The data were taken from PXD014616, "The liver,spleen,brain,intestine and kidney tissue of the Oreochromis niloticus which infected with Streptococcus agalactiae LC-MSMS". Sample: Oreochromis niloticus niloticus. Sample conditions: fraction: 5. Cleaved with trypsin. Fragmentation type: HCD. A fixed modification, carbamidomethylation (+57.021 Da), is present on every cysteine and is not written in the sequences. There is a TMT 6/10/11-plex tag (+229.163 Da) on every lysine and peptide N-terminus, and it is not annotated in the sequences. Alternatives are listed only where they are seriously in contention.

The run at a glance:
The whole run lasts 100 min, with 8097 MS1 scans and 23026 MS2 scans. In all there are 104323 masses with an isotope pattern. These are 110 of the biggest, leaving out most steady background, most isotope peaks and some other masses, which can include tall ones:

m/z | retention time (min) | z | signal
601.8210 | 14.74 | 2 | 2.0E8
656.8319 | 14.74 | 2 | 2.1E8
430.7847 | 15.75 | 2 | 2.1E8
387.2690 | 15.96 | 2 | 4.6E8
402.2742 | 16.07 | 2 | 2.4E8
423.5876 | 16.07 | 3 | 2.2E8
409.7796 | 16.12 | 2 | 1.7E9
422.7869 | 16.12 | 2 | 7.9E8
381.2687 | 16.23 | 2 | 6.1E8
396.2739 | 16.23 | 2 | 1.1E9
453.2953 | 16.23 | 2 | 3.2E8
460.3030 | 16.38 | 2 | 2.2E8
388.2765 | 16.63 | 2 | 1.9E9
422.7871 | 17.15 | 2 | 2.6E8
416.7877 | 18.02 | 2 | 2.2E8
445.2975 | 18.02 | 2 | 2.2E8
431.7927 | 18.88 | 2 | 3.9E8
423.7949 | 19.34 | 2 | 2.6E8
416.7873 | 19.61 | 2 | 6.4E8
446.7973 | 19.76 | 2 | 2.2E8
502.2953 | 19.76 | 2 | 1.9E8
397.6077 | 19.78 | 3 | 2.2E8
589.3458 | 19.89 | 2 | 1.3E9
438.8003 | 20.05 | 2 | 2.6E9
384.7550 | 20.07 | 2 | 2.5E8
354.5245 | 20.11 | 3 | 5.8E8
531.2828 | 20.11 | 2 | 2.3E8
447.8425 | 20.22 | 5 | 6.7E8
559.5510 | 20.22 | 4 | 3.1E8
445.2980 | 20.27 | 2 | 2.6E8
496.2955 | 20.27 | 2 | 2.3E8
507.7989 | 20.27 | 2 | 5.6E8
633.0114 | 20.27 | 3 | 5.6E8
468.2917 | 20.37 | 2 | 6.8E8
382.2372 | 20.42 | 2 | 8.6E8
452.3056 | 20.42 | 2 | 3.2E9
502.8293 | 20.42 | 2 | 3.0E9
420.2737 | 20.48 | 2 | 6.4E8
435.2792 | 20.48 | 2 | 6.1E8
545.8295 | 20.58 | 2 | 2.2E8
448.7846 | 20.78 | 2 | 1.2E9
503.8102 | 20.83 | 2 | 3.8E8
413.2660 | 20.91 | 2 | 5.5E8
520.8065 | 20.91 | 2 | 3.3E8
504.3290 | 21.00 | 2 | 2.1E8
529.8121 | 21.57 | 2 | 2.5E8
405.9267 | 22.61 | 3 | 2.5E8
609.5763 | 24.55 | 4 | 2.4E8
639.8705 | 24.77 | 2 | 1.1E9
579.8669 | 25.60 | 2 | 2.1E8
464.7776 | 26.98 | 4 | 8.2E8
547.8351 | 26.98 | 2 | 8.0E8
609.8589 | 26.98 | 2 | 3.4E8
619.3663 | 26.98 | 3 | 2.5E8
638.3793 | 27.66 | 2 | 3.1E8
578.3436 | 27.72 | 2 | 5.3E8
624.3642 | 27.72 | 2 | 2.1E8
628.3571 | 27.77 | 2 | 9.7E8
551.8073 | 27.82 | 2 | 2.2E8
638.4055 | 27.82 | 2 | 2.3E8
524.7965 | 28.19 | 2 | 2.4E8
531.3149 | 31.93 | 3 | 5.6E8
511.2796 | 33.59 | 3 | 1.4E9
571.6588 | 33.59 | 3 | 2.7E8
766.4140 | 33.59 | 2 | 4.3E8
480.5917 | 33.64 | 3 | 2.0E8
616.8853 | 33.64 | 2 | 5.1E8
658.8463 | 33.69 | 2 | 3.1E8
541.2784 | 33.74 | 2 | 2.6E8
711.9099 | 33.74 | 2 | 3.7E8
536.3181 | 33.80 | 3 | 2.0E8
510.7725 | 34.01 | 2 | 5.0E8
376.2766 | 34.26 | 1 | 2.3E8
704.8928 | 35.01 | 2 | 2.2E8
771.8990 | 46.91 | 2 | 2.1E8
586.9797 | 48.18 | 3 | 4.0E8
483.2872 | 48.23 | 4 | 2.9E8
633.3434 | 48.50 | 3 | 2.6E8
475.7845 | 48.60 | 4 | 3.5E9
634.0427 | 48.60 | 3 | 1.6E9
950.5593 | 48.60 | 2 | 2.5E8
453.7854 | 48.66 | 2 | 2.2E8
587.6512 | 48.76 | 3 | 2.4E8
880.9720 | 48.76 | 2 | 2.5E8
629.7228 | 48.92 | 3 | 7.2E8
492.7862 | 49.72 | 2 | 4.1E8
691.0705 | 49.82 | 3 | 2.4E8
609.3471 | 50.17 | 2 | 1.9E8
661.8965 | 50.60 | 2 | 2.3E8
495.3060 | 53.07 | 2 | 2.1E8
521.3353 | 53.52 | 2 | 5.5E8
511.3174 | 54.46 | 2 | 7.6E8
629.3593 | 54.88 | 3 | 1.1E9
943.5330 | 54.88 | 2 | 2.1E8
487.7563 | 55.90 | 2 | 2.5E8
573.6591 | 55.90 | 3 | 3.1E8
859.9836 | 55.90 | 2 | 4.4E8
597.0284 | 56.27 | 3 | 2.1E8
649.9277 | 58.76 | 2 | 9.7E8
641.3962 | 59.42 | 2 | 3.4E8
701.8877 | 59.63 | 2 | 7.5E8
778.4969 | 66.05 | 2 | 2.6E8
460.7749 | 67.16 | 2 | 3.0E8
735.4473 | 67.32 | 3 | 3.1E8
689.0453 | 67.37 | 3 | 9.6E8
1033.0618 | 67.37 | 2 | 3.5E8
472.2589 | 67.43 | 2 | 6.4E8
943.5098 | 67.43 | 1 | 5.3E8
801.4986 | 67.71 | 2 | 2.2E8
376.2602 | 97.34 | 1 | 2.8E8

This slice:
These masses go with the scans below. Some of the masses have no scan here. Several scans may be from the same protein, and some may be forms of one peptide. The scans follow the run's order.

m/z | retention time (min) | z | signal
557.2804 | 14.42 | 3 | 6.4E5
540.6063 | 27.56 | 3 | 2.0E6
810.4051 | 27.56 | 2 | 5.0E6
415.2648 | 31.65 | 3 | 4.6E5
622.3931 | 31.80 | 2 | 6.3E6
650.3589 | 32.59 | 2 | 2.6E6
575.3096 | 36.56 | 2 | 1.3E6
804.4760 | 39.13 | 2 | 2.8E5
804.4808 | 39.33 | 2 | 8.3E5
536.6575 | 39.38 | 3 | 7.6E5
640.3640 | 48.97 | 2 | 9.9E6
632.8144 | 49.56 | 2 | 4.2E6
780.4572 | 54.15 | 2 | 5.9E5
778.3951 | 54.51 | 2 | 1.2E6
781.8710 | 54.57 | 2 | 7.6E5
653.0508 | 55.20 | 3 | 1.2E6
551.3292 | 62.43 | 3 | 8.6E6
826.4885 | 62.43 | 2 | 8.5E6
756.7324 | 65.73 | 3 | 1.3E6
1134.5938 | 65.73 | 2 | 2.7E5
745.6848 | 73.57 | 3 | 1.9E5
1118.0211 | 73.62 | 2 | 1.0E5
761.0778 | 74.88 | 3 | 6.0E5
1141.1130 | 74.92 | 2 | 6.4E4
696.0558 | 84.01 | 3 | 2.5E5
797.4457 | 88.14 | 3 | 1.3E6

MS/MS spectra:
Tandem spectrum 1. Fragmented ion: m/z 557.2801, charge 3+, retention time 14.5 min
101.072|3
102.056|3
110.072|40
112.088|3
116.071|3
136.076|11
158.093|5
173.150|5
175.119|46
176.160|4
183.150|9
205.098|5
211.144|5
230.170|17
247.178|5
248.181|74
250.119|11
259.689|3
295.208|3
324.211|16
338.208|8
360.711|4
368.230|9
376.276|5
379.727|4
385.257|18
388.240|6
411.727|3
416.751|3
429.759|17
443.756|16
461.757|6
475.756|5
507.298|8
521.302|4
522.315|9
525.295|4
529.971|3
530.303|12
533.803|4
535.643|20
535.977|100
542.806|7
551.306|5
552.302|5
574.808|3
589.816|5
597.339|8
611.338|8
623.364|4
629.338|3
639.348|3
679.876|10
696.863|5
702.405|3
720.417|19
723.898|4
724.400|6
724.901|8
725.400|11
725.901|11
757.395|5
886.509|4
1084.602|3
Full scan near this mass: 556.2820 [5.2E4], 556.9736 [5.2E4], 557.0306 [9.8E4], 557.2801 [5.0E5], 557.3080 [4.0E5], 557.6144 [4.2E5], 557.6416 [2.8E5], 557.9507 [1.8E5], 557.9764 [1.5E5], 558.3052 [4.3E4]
Peaks accounted for: nothing assigned
Ranking: unknown

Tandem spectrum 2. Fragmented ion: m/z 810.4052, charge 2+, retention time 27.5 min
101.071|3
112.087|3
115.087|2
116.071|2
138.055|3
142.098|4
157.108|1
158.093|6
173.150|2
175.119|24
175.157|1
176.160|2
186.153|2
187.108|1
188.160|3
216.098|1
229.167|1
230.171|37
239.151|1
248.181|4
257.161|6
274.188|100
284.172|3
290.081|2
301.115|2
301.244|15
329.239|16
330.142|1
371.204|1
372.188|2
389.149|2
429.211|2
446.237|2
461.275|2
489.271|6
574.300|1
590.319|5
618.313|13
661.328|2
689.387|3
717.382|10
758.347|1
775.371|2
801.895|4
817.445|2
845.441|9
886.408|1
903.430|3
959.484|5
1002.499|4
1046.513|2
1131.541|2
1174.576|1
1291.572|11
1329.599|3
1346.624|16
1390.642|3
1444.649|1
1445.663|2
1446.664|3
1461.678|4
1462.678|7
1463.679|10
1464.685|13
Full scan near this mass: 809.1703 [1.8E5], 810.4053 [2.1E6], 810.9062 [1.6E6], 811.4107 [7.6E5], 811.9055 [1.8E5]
Peaks accounted for:
mz,ion
175.119,y1 +R
274.188,y2 +V
446.237,y4 +GD
574.300,y5 +Q
661.328,y6 +S
775.371,y7 +N
903.430,y8 +Q
1002.499,y9 +V
1131.541,y10 +E
1291.572,y11 +C
329.239,b1 +V
489.271,b2 +C
618.313,b3 +E
717.382,b4 +V
845.441,b5 +Q
959.484,b6 +N
1046.513,b7 +S
1174.576,b8 +Q
1346.624,b10 +GD
157.108,y1-H2O
158.093,y1-NH3
257.161,y2-NH3
371.204,y3-H2O
372.188,y3-NH3
429.211,y4-NH3
758.347,y7-NH3
886.408,y8-NH3
1329.599,b10-NH3
301.244,a1
461.275,a2
590.319,a3
689.387,a4
817.445,a5
801.895,prec-NH3 2+
216.098,SQ internal
290.081,CE internal
301.115,QGD internal
330.142,QNS internal
389.149,CEV internal
101.071,imm(Q)
112.087,imm(R-NH3)
230.171,intact tag
Ranking: {"VCEVQNSQGDVR": 0.99}
From: ELAV-like protein (LOC100695900, I3J570)

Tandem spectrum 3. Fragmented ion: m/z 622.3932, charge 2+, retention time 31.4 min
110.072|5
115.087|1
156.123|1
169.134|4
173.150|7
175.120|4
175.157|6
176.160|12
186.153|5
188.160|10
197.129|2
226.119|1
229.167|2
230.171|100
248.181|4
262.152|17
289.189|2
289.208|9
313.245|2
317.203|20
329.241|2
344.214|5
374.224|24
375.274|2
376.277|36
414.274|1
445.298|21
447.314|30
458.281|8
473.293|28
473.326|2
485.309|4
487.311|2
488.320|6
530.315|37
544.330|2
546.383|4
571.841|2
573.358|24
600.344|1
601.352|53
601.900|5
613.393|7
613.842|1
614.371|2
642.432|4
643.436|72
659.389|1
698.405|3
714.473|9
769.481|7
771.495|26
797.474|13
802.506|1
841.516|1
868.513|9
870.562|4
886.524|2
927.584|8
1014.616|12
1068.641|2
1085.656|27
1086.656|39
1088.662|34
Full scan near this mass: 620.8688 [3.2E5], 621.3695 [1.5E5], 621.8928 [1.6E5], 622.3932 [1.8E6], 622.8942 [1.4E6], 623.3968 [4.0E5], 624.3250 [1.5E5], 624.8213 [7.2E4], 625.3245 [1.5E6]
Peaks accounted for:
mz,ion
376.277,y1 +K
447.314,y2 +A
546.383,y3 +V
643.436,y4 +P
714.473,y5 +A
771.495,y6 +G
870.562,y7 +V
927.584,y8 +G
317.203,b1 +S
374.224,b2 +G
473.293,b3 +V
530.315,b4 +G
601.352,b5 +A
698.405,b6 +P
797.474,b7 +V
868.513,b8 +A
289.208,a1
445.298,a3
573.358,a5
769.481,a7
613.393,prec-H2O 2+
169.134,PV-CO internal
197.129,PV internal
226.119,GAP internal
230.171,intact tag
Ranking: {"SGVGAPVAK": 0.99}
From: Ubiquinol-cytochrome c reductase core protein 2a (LOC100695608, A0A669BKK7)

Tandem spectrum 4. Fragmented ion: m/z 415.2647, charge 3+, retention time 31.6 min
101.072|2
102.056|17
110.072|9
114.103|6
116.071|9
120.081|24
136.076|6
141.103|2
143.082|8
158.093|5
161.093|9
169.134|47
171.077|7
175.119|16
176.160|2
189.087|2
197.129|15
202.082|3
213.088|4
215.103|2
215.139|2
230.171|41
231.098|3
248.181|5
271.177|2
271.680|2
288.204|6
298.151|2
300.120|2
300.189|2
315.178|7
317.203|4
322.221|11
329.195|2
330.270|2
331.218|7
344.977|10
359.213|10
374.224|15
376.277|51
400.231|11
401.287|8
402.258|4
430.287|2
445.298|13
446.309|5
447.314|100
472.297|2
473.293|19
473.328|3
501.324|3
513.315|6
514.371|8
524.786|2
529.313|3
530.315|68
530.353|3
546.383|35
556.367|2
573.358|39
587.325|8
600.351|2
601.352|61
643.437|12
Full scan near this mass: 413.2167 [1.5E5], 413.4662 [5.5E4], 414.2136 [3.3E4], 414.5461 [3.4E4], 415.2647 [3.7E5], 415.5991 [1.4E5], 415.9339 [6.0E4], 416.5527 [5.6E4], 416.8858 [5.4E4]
The same neutral mass as scan 3, at another charge and at about the same time. Recurring here: scan 3's b2, b3, b4, b5, y1, y2, y3 and y4.
Peaks accounted for:
mz,ion
376.277,y1 +K
447.314,y2 +A
546.383,y3 +V
643.437,y4 +P
322.221,y4 2+
317.203,b1 +S
374.224,b2 +G
473.293,b3 +V
530.315,b4 +G
601.352,b5 +A
430.287,y2-NH3
445.298,a3
573.358,a5
169.134,PV-CO internal
197.129,PV internal
230.171,intact tag
Ranking: {"SGVGAPVAK": 0.99}
From: Ubiquinol-cytochrome c reductase core protein 2a (LOC100695608, A0A669BKK7)

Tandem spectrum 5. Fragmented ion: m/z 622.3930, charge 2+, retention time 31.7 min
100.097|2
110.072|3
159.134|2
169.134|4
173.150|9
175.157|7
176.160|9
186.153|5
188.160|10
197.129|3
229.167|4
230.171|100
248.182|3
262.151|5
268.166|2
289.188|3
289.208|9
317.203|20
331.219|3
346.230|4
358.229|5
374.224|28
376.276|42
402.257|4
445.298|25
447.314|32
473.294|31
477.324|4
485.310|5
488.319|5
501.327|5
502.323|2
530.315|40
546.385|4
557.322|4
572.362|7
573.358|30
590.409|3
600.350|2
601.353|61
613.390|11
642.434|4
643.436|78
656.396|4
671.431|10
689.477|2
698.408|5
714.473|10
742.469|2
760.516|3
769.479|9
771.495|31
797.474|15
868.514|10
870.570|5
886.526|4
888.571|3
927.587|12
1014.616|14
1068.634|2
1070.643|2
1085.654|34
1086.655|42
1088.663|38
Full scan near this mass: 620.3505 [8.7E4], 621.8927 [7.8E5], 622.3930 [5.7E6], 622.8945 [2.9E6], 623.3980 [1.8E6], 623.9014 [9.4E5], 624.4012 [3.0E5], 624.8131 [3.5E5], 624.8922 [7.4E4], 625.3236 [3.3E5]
Same precursor as scan 3 and at about the same time. Recurring here: scan 3's y1, y2, y3, y4, y5, y6, y7 and y8.
Peaks accounted for:
mz,ion
376.276,y1 +K
447.314,y2 +A
546.385,y3 +V
643.436,y4 +P
714.473,y5 +A
771.495,y6 +G
870.570,y7 +V
927.587,y8 +G
317.203,b1 +S
374.224,b2 +G
473.294,b3 +V
530.315,b4 +G
601.353,b5 +A
698.408,b6 +P
797.474,b7 +V
868.514,b8 +A
289.208,a1
346.230,a2
445.298,a3
502.323,a4
573.358,a5
769.479,a7
613.390,prec-H2O 2+
169.134,PV-CO internal
197.129,PV internal
268.166,APV internal
230.171,intact tag
Ranking: {"SGVGAPVAK": 0.99}
From: Ubiquinol-cytochrome c reductase core protein 2a (LOC100695608, A0A669BKK7)

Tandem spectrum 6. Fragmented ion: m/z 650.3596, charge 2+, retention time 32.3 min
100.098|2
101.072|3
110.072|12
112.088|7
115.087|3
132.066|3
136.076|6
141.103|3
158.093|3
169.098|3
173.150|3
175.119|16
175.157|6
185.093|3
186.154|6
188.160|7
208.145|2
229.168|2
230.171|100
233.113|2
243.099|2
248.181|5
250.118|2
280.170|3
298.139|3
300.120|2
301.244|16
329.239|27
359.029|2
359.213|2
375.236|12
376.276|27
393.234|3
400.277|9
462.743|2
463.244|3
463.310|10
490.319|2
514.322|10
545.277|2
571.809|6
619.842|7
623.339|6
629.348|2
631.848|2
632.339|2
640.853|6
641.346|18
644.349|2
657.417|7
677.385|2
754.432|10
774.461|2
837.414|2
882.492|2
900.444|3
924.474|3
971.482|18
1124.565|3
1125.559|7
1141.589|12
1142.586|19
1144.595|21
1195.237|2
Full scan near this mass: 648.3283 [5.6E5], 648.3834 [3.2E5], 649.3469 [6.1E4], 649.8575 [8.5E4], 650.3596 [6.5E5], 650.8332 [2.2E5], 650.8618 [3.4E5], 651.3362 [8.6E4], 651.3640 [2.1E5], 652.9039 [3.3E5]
Peaks accounted for:
mz,ion
376.276,y1 +K
463.310,y2 +S
623.339,y3 +C
900.444,y5 +NY
971.482,y6 +A
329.239,b1 +V
400.277,b2 +A
514.322,b3 +N
677.385,b4 +Y
837.414,b5 +C
301.244,a1
136.076,imm(Y)
230.171,intact tag
Ranking: {"VANYCSK": 0.99}
From: Protein phosphatase 1B (PPM1B, I3IX31)

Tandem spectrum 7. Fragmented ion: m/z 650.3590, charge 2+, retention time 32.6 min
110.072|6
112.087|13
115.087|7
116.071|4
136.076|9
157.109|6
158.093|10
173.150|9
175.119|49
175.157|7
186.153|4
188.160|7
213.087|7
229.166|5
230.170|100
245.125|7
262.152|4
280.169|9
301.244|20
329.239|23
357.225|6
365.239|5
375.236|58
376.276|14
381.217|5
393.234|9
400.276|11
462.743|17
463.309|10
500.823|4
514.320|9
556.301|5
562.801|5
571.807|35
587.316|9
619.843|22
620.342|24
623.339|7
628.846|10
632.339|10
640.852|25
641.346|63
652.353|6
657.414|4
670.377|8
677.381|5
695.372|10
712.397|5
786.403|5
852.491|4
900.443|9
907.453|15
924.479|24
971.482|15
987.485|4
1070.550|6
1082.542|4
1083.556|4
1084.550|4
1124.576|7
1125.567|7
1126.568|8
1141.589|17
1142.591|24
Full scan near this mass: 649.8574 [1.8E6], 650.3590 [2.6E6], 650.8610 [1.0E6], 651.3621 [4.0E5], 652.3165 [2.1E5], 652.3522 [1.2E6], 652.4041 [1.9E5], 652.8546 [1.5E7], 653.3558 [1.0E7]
The same precursor as scan 6 and at about the same time. The peaks in common include scan 6's b2, b3, b4, y1, y2, y3, y5 and y6.
Peaks accounted for:
mz,ion
376.276,y1 +K
463.309,y2 +S
623.339,y3 +C
786.403,y4 +Y
900.443,y5 +N
971.482,y6 +A
329.239,b1 +V
400.276,b2 +A
514.320,b3 +N
677.381,b4 +Y
301.244,a1
136.076,imm(Y)
230.170,intact tag
Ranking: {"VANYCSK": 0.95}
From: Protein phosphatase 1B (PPM1B, I3IX31)
Likely co-fragmented peptide: YYRPDLSR/2 at m/z 649.86, with y1 175.119, y2 262.152, y3 375.236, b2 556.301, y5 587.316, b3 712.397, b5 924.479

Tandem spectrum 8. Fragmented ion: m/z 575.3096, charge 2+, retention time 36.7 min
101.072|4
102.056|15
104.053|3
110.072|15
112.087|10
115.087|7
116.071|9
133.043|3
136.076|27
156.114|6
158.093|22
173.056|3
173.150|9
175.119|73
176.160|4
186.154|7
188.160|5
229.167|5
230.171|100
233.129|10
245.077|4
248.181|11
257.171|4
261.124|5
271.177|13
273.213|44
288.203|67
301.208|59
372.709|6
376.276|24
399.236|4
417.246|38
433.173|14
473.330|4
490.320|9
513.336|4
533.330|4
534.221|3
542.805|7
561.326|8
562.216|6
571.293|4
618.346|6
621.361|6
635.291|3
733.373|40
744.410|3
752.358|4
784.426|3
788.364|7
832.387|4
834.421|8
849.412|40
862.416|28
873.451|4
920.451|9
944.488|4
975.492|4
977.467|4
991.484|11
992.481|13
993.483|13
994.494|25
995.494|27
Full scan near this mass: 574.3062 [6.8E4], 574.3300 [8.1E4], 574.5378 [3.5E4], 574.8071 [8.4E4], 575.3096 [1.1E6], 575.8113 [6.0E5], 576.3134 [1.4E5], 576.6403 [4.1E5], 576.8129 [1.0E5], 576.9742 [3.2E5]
Peaks accounted for:
mz,ion
175.119,y1 +R
288.203,y2 +L
417.246,y3 +E
752.358,y6 +YGD
849.412,y7 +P
301.208,b1 +A
561.326,b3 +PY
618.346,b4 +G
733.373,b5 +D
862.416,b6 +E
975.492,b7 +L
158.093,y1-NH3
271.177,y2-NH3
399.236,y3-H2O
832.387,y7-NH3
273.213,a1
533.330,a3
834.421,a6
173.056,GD internal
233.129,PY-CO internal
245.077,DE internal
261.124,PY internal
433.173,PYGD internal
562.216,PYGDE internal
102.056,imm(E)
112.087,imm(R-NH3)
136.076,imm(Y)
230.171,intact tag
Ranking: {"APYGDELR": 0.99}
From: Apolipoprotein A-IV a (apoa4a, I3K841)

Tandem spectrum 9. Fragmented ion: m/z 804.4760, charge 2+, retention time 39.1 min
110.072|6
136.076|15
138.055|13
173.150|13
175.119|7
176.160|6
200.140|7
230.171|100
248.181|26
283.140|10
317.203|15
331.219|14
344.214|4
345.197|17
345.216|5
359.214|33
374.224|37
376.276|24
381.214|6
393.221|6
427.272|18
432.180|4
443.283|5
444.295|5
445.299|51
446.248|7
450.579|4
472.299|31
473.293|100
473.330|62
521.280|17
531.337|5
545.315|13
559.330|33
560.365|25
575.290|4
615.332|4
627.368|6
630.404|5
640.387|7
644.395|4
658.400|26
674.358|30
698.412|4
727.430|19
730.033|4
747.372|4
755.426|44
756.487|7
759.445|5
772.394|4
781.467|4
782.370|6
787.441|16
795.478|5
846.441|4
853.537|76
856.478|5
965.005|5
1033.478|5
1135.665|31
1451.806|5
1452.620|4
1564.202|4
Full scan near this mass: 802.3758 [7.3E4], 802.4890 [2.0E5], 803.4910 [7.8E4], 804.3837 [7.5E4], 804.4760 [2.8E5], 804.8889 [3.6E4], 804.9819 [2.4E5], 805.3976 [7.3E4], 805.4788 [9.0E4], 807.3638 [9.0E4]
Peaks accounted for:
mz,ion
376.276,y1 +K
473.330,y2 +P
560.365,y3 +S
756.487,y5 +PV
853.537,y6 +P
427.272,y6 2+
1135.665,y9 +PGQ
317.203,b1 +S
374.224,b2 +G
473.293,b3 +V
627.368,b5 +PG
755.426,b6 +Q
559.330,y9-H2O 2+
445.299,a3
727.430,a6
795.478,prec-H2O 2+
283.140,PGQ internal
381.214,PPVS internal
230.171,intact tag
Ranking: {"SGVPGQPPVSPK": 0.90}
From: Core Histone H2A/H2B/H3 domain-containing protein (LOC100712342, A0A669DIY1)

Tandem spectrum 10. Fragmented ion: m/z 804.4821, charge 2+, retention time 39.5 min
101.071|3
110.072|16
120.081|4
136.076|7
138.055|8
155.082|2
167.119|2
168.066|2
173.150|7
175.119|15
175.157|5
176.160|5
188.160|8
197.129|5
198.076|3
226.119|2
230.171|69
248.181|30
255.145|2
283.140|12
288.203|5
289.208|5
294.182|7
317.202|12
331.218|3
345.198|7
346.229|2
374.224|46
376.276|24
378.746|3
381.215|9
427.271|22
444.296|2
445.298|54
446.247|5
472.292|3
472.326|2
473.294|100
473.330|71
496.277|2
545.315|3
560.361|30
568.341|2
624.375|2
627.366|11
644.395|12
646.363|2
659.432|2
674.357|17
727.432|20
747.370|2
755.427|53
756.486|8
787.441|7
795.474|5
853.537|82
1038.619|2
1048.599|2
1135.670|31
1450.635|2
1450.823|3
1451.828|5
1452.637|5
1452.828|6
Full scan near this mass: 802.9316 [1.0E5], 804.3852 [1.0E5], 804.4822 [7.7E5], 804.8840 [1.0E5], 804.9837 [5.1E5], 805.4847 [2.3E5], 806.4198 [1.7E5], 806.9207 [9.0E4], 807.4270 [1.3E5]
Same precursor as scan 9 and at about the same time. Shared peaks include scan 9's b6, y1, y2, y3, y5, y6, y6 2+ and y9.
Peaks accounted for:
mz,ion
376.276,y1 +K
473.330,y2 +P
560.361,y3 +S
659.432,y4 +V
756.486,y5 +P
853.537,y6 +P
427.271,y6 2+
1038.619,y8 +GQ
1135.670,y9 +P
568.341,y9 2+
317.202,b1 +S
374.224,b2 +G
473.294,b3 +V
627.366,b5 +PG
755.427,b6 +Q
1048.599,b9 +PPV
289.208,a1
346.229,a2
445.298,a3
727.432,a6
795.474,prec-H2O 2+
155.082,PG internal
197.129,VP internal
226.119,QP internal
283.140,PGQ internal
294.182,PPV internal
381.215,PPVS internal
101.071,imm(Q)
230.171,intact tag
Ranking: {"SGVPGQPPVSPK": 0.99}
From: Core Histone H2A/H2B/H3 domain-containing protein (LOC100712342, A0A669DIY1)

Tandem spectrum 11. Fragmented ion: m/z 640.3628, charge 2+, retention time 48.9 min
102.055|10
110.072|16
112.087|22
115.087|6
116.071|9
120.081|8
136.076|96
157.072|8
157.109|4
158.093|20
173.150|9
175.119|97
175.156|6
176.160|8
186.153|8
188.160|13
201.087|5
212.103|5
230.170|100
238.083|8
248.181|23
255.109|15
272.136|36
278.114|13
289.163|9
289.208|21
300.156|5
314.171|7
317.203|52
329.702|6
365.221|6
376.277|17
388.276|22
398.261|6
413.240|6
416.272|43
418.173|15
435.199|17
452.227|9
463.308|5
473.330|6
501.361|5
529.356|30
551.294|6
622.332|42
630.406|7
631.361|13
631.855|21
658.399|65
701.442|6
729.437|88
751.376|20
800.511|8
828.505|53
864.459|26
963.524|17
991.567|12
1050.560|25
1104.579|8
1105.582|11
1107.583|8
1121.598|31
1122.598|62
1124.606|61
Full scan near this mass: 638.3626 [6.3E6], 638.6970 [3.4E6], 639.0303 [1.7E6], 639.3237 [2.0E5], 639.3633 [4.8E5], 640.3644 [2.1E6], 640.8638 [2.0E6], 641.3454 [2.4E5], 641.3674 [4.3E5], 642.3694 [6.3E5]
Peaks accounted for:
mz,ion
175.119,y1 +R
289.163,y2 +N
452.227,y3 +Y
551.294,y4 +V
622.332,y5 +A
751.376,y6 +E
864.459,y7 +I
963.524,y8 +V
317.203,b1 +S
416.272,b2 +V
529.356,b3 +I
658.399,b4 +E
729.437,b5 +A
828.505,b6 +V
991.567,b7 +Y
157.109,y1-H2O
158.093,y1-NH3
272.136,y2-NH3
435.199,y3-NH3
398.261,b2-H2O
289.208,a1
388.276,a2
501.361,a3
630.406,a4
701.442,a5
800.511,a6
631.361,prec-H2O 2+
631.855,prec-NH3 2+
201.087,EA internal
278.114,YN internal
300.156,EAV internal
314.171,IEA internal
413.240,VIEA internal
102.055,imm(E)
112.087,imm(R-NH3)
136.076,imm(Y)
230.170,intact tag
Ranking: {"SVIEAVYNR": 0.99}
From: Protein phosphatase 1B (PPM1B, I3IX31)

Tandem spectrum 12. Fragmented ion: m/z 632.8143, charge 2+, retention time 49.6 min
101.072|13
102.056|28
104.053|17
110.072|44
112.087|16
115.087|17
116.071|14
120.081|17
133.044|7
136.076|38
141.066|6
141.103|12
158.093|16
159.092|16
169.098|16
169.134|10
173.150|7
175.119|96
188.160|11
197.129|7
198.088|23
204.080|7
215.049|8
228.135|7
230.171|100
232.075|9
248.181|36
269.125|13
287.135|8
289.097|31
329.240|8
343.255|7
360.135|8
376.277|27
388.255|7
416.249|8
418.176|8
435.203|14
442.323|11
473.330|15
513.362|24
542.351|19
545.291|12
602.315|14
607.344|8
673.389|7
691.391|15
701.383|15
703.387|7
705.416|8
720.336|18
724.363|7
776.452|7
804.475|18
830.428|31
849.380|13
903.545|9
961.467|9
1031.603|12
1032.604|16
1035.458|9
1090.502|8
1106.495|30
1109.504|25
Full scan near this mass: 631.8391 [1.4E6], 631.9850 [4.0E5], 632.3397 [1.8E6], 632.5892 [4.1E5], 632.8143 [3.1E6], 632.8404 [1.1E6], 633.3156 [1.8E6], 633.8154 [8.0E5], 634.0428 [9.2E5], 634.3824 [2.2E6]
Peaks accounted for:
mz,ion
175.119,y1 +R
435.203,y3 +ME
720.336,y6 +GVE
849.380,y7 +E
416.249,b1 +W
545.291,b2 +E
602.315,b3 +G
701.383,b4 +V
830.428,b5 +E
961.467,b6 +M
1090.502,b7 +E
158.093,y1-NH3
287.135,y2-NH3
418.176,y3-NH3
388.255,a1
673.389,a4
102.056,imm(E)
104.053,imm(M)
112.087,imm(R-NH3)
159.092,imm(W)
230.171,intact tag
Ranking: {"WEGVEMER": 0.99}
From: Electron transfer flavoprotein-ubiquinone oxidoreductase (ETFDH, A0A669C9S4)

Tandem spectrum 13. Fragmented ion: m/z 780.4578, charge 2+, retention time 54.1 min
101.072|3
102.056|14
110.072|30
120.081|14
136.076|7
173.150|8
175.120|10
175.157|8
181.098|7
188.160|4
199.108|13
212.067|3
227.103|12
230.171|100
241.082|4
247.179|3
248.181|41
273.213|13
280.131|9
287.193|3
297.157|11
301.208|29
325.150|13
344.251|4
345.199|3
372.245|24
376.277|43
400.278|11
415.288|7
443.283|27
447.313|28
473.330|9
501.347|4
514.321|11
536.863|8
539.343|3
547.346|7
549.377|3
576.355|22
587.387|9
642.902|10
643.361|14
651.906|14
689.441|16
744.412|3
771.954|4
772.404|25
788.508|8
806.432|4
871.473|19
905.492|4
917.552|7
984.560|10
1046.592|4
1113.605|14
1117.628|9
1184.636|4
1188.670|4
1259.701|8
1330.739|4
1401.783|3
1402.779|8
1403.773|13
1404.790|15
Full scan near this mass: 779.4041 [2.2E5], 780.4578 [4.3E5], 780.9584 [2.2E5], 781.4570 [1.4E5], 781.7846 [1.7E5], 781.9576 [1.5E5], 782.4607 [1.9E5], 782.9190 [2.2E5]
Peaks accounted for:
mz,ion
376.277,y1 +K
447.313,y2 +A
576.355,y3 +E
689.441,y4 +I
788.508,y5 +V
917.552,y6 +E
1046.592,y7 +E
1117.628,y8 +A
1188.670,y9 +A
1259.701,y10 +A
301.208,b1 +A
372.245,b2 +A
443.283,b3 +A
514.321,b4 +A
643.361,b5 +E
772.404,b6 +E
871.473,b7 +V
984.560,b8 +I
1113.605,b9 +E
1184.636,b10 +A
273.213,a1
344.251,a2
415.288,a3
744.412,a6
102.056,imm(E)
230.171,intact tag
Ranking: {"AAAAEEVIEAK": 0.99}
From: Zinc finger CCCH-type containing 7B (ZC3H7B, I3JP59)

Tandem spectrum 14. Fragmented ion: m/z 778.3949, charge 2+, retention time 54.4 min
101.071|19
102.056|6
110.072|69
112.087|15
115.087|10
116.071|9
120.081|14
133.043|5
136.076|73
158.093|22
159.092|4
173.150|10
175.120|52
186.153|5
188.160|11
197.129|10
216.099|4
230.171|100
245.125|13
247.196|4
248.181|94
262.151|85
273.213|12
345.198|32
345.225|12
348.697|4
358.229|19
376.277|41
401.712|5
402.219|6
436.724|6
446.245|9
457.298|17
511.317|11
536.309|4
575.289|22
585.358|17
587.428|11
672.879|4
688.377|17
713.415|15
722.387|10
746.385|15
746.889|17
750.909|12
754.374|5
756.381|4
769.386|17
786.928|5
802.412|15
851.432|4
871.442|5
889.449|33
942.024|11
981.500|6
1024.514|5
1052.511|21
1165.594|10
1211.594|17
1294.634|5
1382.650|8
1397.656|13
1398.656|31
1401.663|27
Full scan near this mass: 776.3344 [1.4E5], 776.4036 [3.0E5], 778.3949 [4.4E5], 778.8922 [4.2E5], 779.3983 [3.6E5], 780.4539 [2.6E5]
Peaks accounted for:
mz,ion
175.120,y1 +R
262.151,y2 +S
754.374,y6
981.500,y8 +LN
1211.594,y10 +TE
345.198,b1 +D
446.245,b2 +T
575.289,b3 +E
688.377,b4 +L
802.412,b5 +N
889.449,b6 +S
1052.511,b7 +Y
1165.594,b8 +L
1294.634,b9 +E
158.093,y1-NH3
245.125,y2-NH3
871.442,b6-H2O
1024.514,a7
769.386,prec-H2O 2+
102.056,imm(E)
112.087,imm(R-NH3)
136.076,imm(Y)
230.171,intact tag
Ranking: {"DTELNSYLESR": 0.99}
From: Protein phosphatase 1B (PPM1B, I3IX31)

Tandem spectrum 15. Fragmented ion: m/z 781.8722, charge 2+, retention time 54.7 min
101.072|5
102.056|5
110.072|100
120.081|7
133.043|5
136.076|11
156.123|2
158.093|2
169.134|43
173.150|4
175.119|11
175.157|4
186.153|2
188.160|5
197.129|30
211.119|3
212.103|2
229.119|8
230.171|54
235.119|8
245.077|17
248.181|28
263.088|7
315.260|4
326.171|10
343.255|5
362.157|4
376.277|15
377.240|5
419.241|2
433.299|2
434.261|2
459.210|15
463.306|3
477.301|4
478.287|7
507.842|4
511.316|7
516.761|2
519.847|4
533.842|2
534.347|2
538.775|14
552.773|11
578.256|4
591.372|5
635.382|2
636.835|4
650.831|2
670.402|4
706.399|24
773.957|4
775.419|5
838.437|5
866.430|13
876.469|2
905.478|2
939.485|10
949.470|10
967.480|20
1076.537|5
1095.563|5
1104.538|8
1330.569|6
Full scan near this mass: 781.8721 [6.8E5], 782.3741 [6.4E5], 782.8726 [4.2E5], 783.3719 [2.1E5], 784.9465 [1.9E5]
Peaks accounted for:
mz,ion
263.088,y2 +ED
362.157,y3 +V
459.210,y4 +P
377.240,b1 +F
478.287,b2 +T
591.372,b3 +L
706.399,b4 +D
866.430,b5 +C
967.480,b6 +T
1104.538,b7 +H
552.773,b7 2+
650.831,b9 2+ +PV
245.077,y2-H2O
578.256,y5-H2O
949.470,b6-H2O
838.437,a5
939.485,a6
1076.537,a7
169.134,PV-CO internal
197.129,PV internal
229.119,LD internal
235.119,HP internal
326.171,PVE internal
102.056,imm(E)
110.072,imm(H)
120.081,imm(F)
133.043,imm(C(cam))
230.171,intact tag
Ranking: {"FTLDCTHPVED": 0.99}
From: Large ribosomal subunit protein eL22 (LOC100699599, A0A669CR21)

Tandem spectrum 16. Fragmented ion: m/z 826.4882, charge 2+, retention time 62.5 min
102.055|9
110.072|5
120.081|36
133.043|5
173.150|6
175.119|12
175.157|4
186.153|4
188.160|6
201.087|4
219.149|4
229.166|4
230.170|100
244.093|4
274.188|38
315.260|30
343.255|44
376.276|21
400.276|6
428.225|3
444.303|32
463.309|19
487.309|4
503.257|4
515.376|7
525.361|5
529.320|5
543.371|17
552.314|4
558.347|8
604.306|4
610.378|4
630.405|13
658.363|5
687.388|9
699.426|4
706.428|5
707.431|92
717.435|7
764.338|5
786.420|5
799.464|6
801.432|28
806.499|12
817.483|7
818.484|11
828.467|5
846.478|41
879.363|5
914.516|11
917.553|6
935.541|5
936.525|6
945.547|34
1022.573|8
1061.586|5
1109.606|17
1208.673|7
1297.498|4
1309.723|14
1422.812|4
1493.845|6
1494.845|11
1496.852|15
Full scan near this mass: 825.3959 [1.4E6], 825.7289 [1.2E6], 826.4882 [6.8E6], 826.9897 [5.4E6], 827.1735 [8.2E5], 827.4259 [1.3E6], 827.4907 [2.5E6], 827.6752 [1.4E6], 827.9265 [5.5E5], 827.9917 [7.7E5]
Peaks accounted for:
mz,ion
376.276,y1 +K
463.309,y2 +S
610.378,y3 +F
707.431,y4 +P
806.499,y5 +V
935.541,y6 +E
1022.573,y7 +S
1109.606,y8 +S
1208.673,y9 +V
1309.723,y10 +T
343.255,b1 +I
444.303,b2 +T
543.371,b3 +V
630.405,b4 +S
717.435,b5 +S
846.478,b6 +E
945.547,b7 +V
525.361,b3-H2O
699.426,b5-H2O
828.467,b6-H2O
315.260,a1
515.376,a3
818.484,a6
917.553,a7
817.483,prec-H2O 2+
102.055,imm(E)
120.081,imm(F)
230.170,intact tag
Ranking: {"ITVSSEVPFSK": 0.99}
From: Large ribosomal subunit protein eL22 (LOC100699599, A0A669CR21)

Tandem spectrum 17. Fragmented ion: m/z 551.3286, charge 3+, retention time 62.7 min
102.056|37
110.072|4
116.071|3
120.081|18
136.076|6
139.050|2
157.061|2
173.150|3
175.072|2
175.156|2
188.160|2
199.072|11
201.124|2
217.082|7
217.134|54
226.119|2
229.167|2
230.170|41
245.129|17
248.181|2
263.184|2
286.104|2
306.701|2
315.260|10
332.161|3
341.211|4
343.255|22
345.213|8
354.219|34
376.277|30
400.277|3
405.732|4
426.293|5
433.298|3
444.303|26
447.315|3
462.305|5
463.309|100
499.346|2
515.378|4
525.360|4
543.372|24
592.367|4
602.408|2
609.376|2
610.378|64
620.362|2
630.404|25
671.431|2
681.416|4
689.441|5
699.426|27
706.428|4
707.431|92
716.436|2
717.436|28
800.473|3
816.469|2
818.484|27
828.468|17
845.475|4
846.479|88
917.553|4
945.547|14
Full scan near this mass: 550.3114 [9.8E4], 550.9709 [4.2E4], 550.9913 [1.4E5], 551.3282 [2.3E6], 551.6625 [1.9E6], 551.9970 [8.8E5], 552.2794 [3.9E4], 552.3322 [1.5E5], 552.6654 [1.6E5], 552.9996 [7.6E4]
Same neutral mass as scan 16, in a different charge state and at about the same time. The peaks in common include that scan's b4, b5, b6, b7, y1, y2, y3 and y4.
Peaks accounted for:
mz,ion
376.277,y1 +K
463.309,y2 +S
610.378,y3 +F
707.431,y4 +P
354.219,y4 2+
343.255,b1 +I
444.303,b2 +T
543.372,b3 +V
630.404,b4 +S
717.436,b5 +S
846.479,b6 +E
945.547,b7 +V
592.367,y3-H2O
345.213,y4-H2O 2+
426.293,b2-H2O
525.360,b3-H2O
699.426,b5-H2O
828.468,b6-H2O
315.260,a1
515.378,a3
602.408,a4
689.441,a5
818.484,a6
917.553,a7
157.061,SS-H2O internal
175.072,SS internal
199.072,SE-H2O internal
201.124,TV internal
217.082,SE internal
217.134,PF-CO internal
245.129,PF internal
332.161,PFS internal
102.056,imm(E)
120.081,imm(F)
230.170,intact tag
Ranking: {"ITVSSEVPFSK": 0.99}
From: Large ribosomal subunit protein eL22 (LOC100699599, A0A669CR21)

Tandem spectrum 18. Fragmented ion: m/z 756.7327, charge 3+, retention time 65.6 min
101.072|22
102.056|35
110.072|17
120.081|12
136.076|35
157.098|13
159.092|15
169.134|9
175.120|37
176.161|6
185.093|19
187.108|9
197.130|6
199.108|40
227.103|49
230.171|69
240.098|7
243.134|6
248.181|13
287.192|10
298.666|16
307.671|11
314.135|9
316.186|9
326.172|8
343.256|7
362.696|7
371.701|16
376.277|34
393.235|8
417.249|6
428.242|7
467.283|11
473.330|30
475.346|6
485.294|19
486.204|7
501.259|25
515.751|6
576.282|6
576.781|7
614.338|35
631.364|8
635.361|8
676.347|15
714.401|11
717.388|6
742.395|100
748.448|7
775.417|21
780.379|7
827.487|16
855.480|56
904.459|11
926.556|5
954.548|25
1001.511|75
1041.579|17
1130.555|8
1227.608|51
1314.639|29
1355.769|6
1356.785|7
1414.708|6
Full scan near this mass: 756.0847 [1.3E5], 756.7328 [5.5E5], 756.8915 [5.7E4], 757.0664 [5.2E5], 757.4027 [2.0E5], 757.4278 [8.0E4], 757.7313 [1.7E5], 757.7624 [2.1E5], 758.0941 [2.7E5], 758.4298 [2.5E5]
Peaks accounted for:
mz,ion
175.120,y1 +R
417.249,y3 +LE
676.347,y5 +CV
775.417,y6 +V
904.459,y7 +E
1001.511,y8 +P
501.259,y8 2+
1130.555,y9 +E
1227.608,y10 +P
1314.639,y11 +S
287.192,b1 +G
485.294,b3 +PT
614.338,b4 +E
742.395,b5 +Q
855.480,b6 +L
954.548,b7 +V
1041.579,b8 +S
467.283,b3-H2O
714.401,a5
827.487,a6
926.556,a7
157.098,SP-CO internal
185.093,SP internal
187.108,VS internal
199.108,PT internal
227.103,PE internal
243.134,LE internal
314.135,SPE internal
326.172,PEV internal
486.204,PEVC internal
101.072,imm(Q)
102.056,imm(E)
230.171,intact tag
Ranking: {"GPTEQLVSPEPEVCVLER": 0.99}
From: a variant or close relative of Protein phosphatase 1B (PPM1B, I3IX31)

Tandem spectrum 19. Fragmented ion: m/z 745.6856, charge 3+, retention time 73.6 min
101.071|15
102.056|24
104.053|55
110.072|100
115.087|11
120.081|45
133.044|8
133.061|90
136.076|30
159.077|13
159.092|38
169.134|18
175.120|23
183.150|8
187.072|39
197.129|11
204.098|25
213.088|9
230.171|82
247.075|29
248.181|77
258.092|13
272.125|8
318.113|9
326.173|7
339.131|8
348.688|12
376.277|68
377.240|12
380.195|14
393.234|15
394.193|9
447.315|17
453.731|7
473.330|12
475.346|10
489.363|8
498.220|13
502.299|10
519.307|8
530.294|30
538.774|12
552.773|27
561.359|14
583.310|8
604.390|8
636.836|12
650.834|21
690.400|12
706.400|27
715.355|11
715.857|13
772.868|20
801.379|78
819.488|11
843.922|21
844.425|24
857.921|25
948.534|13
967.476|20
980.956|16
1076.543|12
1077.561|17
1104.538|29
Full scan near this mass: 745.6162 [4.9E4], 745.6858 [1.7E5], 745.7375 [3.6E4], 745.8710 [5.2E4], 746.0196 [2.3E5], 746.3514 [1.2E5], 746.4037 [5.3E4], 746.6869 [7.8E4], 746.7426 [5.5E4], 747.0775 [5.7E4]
Relative to scan 15, the neutral mass is about 672.31 Da heavier. Shared peaks include that scan's b1, b4, b6, b7, b7 2+ and b9 2+.
Peaks accounted for:
mz,ion
133.061,y1 +N
204.098,y2 +A
377.240,b1 +F
706.400,b4 +TLD
967.476,b6 +CT
1104.538,b7 +H
552.773,b7 2+
650.834,b9 2+ +PV
715.355,b10 2+ +E
772.868,b11 2+ +D
801.379,b12 2+ +G
857.921,b13 2+ +I
980.956,b15 2+ +MD
187.072,y2-NH3
1076.543,a7
169.134,PV-CO internal
197.129,PV internal
247.075,MD internal
318.113,MDA internal
326.173,PVE internal
498.220,PVEDG internal
102.056,imm(E)
104.053,imm(M)
110.072,imm(H)
120.081,imm(F)
133.044,imm(C(cam))
230.171,intact tag
715.857,b10 2+ M+1
Ranking: {"FTLDCTHPVEDGIMDAAN": 0.90}
From: Large ribosomal subunit protein eL22 (LOC100699599, A0A669CR21)

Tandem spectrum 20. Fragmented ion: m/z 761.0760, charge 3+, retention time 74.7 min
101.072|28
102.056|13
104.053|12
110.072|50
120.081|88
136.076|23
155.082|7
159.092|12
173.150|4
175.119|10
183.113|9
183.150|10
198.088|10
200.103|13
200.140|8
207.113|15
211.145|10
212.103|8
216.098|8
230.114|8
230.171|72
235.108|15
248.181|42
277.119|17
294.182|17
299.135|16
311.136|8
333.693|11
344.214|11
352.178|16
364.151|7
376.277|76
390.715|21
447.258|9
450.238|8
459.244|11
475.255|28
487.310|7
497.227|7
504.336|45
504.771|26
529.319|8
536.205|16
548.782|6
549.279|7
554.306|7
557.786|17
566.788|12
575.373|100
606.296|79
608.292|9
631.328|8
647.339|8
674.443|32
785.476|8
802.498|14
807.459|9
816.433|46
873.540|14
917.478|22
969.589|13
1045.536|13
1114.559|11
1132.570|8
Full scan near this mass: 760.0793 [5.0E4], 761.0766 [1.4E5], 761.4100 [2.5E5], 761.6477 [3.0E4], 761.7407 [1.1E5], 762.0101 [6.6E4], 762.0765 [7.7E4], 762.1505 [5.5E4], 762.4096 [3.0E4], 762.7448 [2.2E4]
Peaks accounted for:
mz,ion
376.277,y1 +K
504.336,y2 +Q
575.373,y3 +A
674.443,y4 +V
802.498,y5 +Q
873.540,y6 +A
344.214,b1 +N
475.255,b2 +M
606.296,b3 +M
816.433,b5 +PL
917.478,b6 +T
1045.536,b7 +Q
1132.570,b8 +S
487.310,y2-NH3
785.476,y5-NH3
1114.559,b8-H2O
447.258,a2
183.150,PL-CO internal
198.088,QS-H2O internal
200.103,AQ internal
207.113,SF-CO internal
211.145,PL internal
212.103,TQ-H2O internal
216.098,QS internal
230.114,TQ internal
235.108,SF internal
277.119,FE internal
364.151,SFE internal
101.072,imm(Q)
102.056,imm(E)
104.053,imm(M)
120.081,imm(F)
230.171,intact tag
Ranking: {"NMMPLTQSFEAQVAQK": 0.99}
From: Apolipoprotein A-IV a (apoa4a, I3K841)

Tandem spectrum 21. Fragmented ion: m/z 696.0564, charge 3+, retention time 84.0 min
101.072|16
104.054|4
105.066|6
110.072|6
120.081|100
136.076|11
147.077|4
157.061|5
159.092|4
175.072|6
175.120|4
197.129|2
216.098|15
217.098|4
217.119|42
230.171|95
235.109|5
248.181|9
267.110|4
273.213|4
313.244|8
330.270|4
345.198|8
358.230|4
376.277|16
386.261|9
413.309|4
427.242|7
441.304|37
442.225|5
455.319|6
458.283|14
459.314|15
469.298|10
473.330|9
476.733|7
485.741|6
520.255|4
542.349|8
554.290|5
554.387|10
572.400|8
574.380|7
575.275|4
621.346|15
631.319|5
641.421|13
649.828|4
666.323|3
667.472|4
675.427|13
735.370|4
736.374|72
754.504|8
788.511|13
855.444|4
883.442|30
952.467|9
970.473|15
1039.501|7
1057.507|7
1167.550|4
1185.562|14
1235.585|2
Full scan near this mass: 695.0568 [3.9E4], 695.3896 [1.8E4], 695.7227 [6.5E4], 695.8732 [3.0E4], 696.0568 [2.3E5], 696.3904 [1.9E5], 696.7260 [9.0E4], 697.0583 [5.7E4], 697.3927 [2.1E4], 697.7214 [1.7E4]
Peaks accounted for:
mz,ion
217.119,y2 +PT
574.380,y3 +K
675.427,y4 +T
788.511,y5 +L
345.198,b1 +D
458.283,b2 +L
621.346,b3 +Y
736.374,b4 +D
883.442,b5 +F
970.473,b6 +S
1057.507,b7 +S
1185.562,b8 +Q
952.467,b6-H2O
1039.501,b7-H2O
1167.550,b8-H2O
855.444,a5
147.077,SS-CO internal
157.061,SS-H2O internal
175.072,SS internal
216.098,SQ internal
217.098,FS-H2O internal
235.109,FS internal
441.304,TK-H2O internal
455.319,KP internal
459.314,TK internal
554.387,LTK-H2O internal
572.400,LTK internal
101.072,imm(Q)
120.081,imm(F)
136.076,imm(Y)
230.171,intact tag
Ranking: {"DLYDFSSQLLTKPT": 0.99}
From: WD repeat-containing protein 18 (WDR18, I3JA47)

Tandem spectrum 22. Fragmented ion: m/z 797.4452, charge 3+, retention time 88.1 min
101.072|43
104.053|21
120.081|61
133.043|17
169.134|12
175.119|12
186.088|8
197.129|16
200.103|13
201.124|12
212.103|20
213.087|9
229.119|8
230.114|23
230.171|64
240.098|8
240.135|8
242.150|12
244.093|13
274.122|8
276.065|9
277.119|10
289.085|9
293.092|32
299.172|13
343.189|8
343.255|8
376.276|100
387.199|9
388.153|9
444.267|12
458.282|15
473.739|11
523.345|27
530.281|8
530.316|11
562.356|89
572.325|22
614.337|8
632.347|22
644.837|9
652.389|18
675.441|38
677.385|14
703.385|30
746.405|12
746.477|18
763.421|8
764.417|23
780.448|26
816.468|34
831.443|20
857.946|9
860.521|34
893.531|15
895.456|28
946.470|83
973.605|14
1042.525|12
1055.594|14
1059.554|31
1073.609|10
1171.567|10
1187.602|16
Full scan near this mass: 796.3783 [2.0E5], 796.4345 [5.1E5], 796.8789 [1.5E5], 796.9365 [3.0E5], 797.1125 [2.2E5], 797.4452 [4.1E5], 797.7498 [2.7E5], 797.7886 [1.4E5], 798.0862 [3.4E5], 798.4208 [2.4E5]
Peaks accounted for:
mz,ion
376.276,y1 +K
562.356,y2 +W
675.441,y3 +L
746.477,y4 +A
860.521,y5 +N
973.605,y6 +L
343.255,b1 +L
458.282,b2 +D
632.347,b4 +SS
703.385,b5 +A
831.443,b6 +Q
946.470,b7 +D
1059.554,b8 +L
1187.602,b9 +Q
614.337,b4-H2O
1042.525,b8-NH3
186.088,NA internal
200.103,AQ internal
201.124,DL-CO internal
212.103,QT-H2O internal
229.119,DL internal
230.114,QT internal
242.150,LQ internal
244.093,QD internal
299.172,LNA internal
101.072,imm(Q)
230.171,intact tag
Ranking: {"LDSSAQDLQTQLNALWK via the M+1 peak": 0.99}
From: Apolipoprotein A-IV a (apoa4a, I3K841)

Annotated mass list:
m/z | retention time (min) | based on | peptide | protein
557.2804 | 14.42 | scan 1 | unlabelled | -
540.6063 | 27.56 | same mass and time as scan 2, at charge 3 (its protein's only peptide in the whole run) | VCEVQNSQGDVR | ELAV-like protein (I3J570) (rests on one peptide)
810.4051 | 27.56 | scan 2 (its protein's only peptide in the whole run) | VCEVQNSQGDVR | ELAV-like protein (I3J570) (rests on one peptide)
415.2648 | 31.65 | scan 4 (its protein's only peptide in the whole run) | SGVGAPVAK | Ubiquinol-cytochrome c reductase core protein 2a (A0A669BKK7) (rests on one peptide)
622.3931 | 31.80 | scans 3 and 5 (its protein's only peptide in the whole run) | SGVGAPVAK | Ubiquinol-cytochrome c reductase core protein 2a (A0A669BKK7) (rests on one peptide)
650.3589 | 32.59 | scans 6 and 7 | VANYCSK | PPM1B
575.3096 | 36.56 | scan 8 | APYGDELR | apoa4a
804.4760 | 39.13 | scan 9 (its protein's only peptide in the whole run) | SGVPGQPPVSPK | Core Histone H2A/H2B/H3 domain-containing protein (A0A669DIY1) (rests on one peptide)
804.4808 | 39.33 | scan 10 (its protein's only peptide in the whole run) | SGVPGQPPVSPK | Core Histone H2A/H2B/H3 domain-containing protein (A0A669DIY1) (rests on one peptide)
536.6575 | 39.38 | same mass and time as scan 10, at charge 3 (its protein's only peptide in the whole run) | SGVPGQPPVSPK | Core Histone H2A/H2B/H3 domain-containing protein (A0A669DIY1) (rests on one peptide)
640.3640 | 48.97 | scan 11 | SVIEAVYNR | PPM1B
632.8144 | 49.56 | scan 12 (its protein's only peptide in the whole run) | WEGVEMER | ETFDH (rests on one peptide)
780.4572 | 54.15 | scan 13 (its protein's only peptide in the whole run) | AAAAEEVIEAK | ZC3H7B (rests on one peptide)
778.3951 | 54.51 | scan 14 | DTELNSYLESR | PPM1B
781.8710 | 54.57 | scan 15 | FTLDCTHPVED | Large ribosomal subunit protein eL22 (A0A669CR21)
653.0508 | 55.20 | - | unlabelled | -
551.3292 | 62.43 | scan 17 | ITVSSEVPFSK | Large ribosomal subunit protein eL22 (A0A669CR21)
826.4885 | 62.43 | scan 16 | ITVSSEVPFSK | Large ribosomal subunit protein eL22 (A0A669CR21)
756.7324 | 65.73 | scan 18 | GPTEQLVSPEPEVCVLER | a variant or close relative of PPM1B
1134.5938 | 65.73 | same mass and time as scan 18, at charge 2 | GPTEQLVSPEPEVCVLER | a variant or close relative of PPM1B
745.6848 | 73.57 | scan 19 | FTLDCTHPVEDGIMDAAN | Large ribosomal subunit protein eL22 (A0A669CR21)
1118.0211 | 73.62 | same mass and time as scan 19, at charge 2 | FTLDCTHPVEDGIMDAAN | Large ribosomal subunit protein eL22 (A0A669CR21)
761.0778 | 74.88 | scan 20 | NMMPLTQSFEAQVAQK | apoa4a
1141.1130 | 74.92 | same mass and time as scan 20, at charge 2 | NMMPLTQSFEAQVAQK | apoa4a
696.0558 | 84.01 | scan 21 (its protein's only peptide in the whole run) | DLYDFSSQLLTKPT | WDR18 (rests on one peptide)
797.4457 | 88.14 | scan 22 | LDSSAQDLQTQLNALWK via the M+1 peak | apoa4a

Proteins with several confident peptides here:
- Scans 6, 7, 11, 14 and 18: 4 peptides of Protein phosphatase 1B (PPM1B, I3IX31) or of its close relatives.
- Scans 8, 20 and 22: 3 peptides of Apolipoprotein A-IV a (apoa4a, I3K841). These scans cover residues 193-208, 217-224 and 227-243 of its 250 residues.
- Scans 15, 16, 17 and 19: 3 peptides of Large ribosomal subunit protein eL22 (LOC100699599, A0A669CR21). These scans cover residues 37-54 and 86-96 of its 144 residues.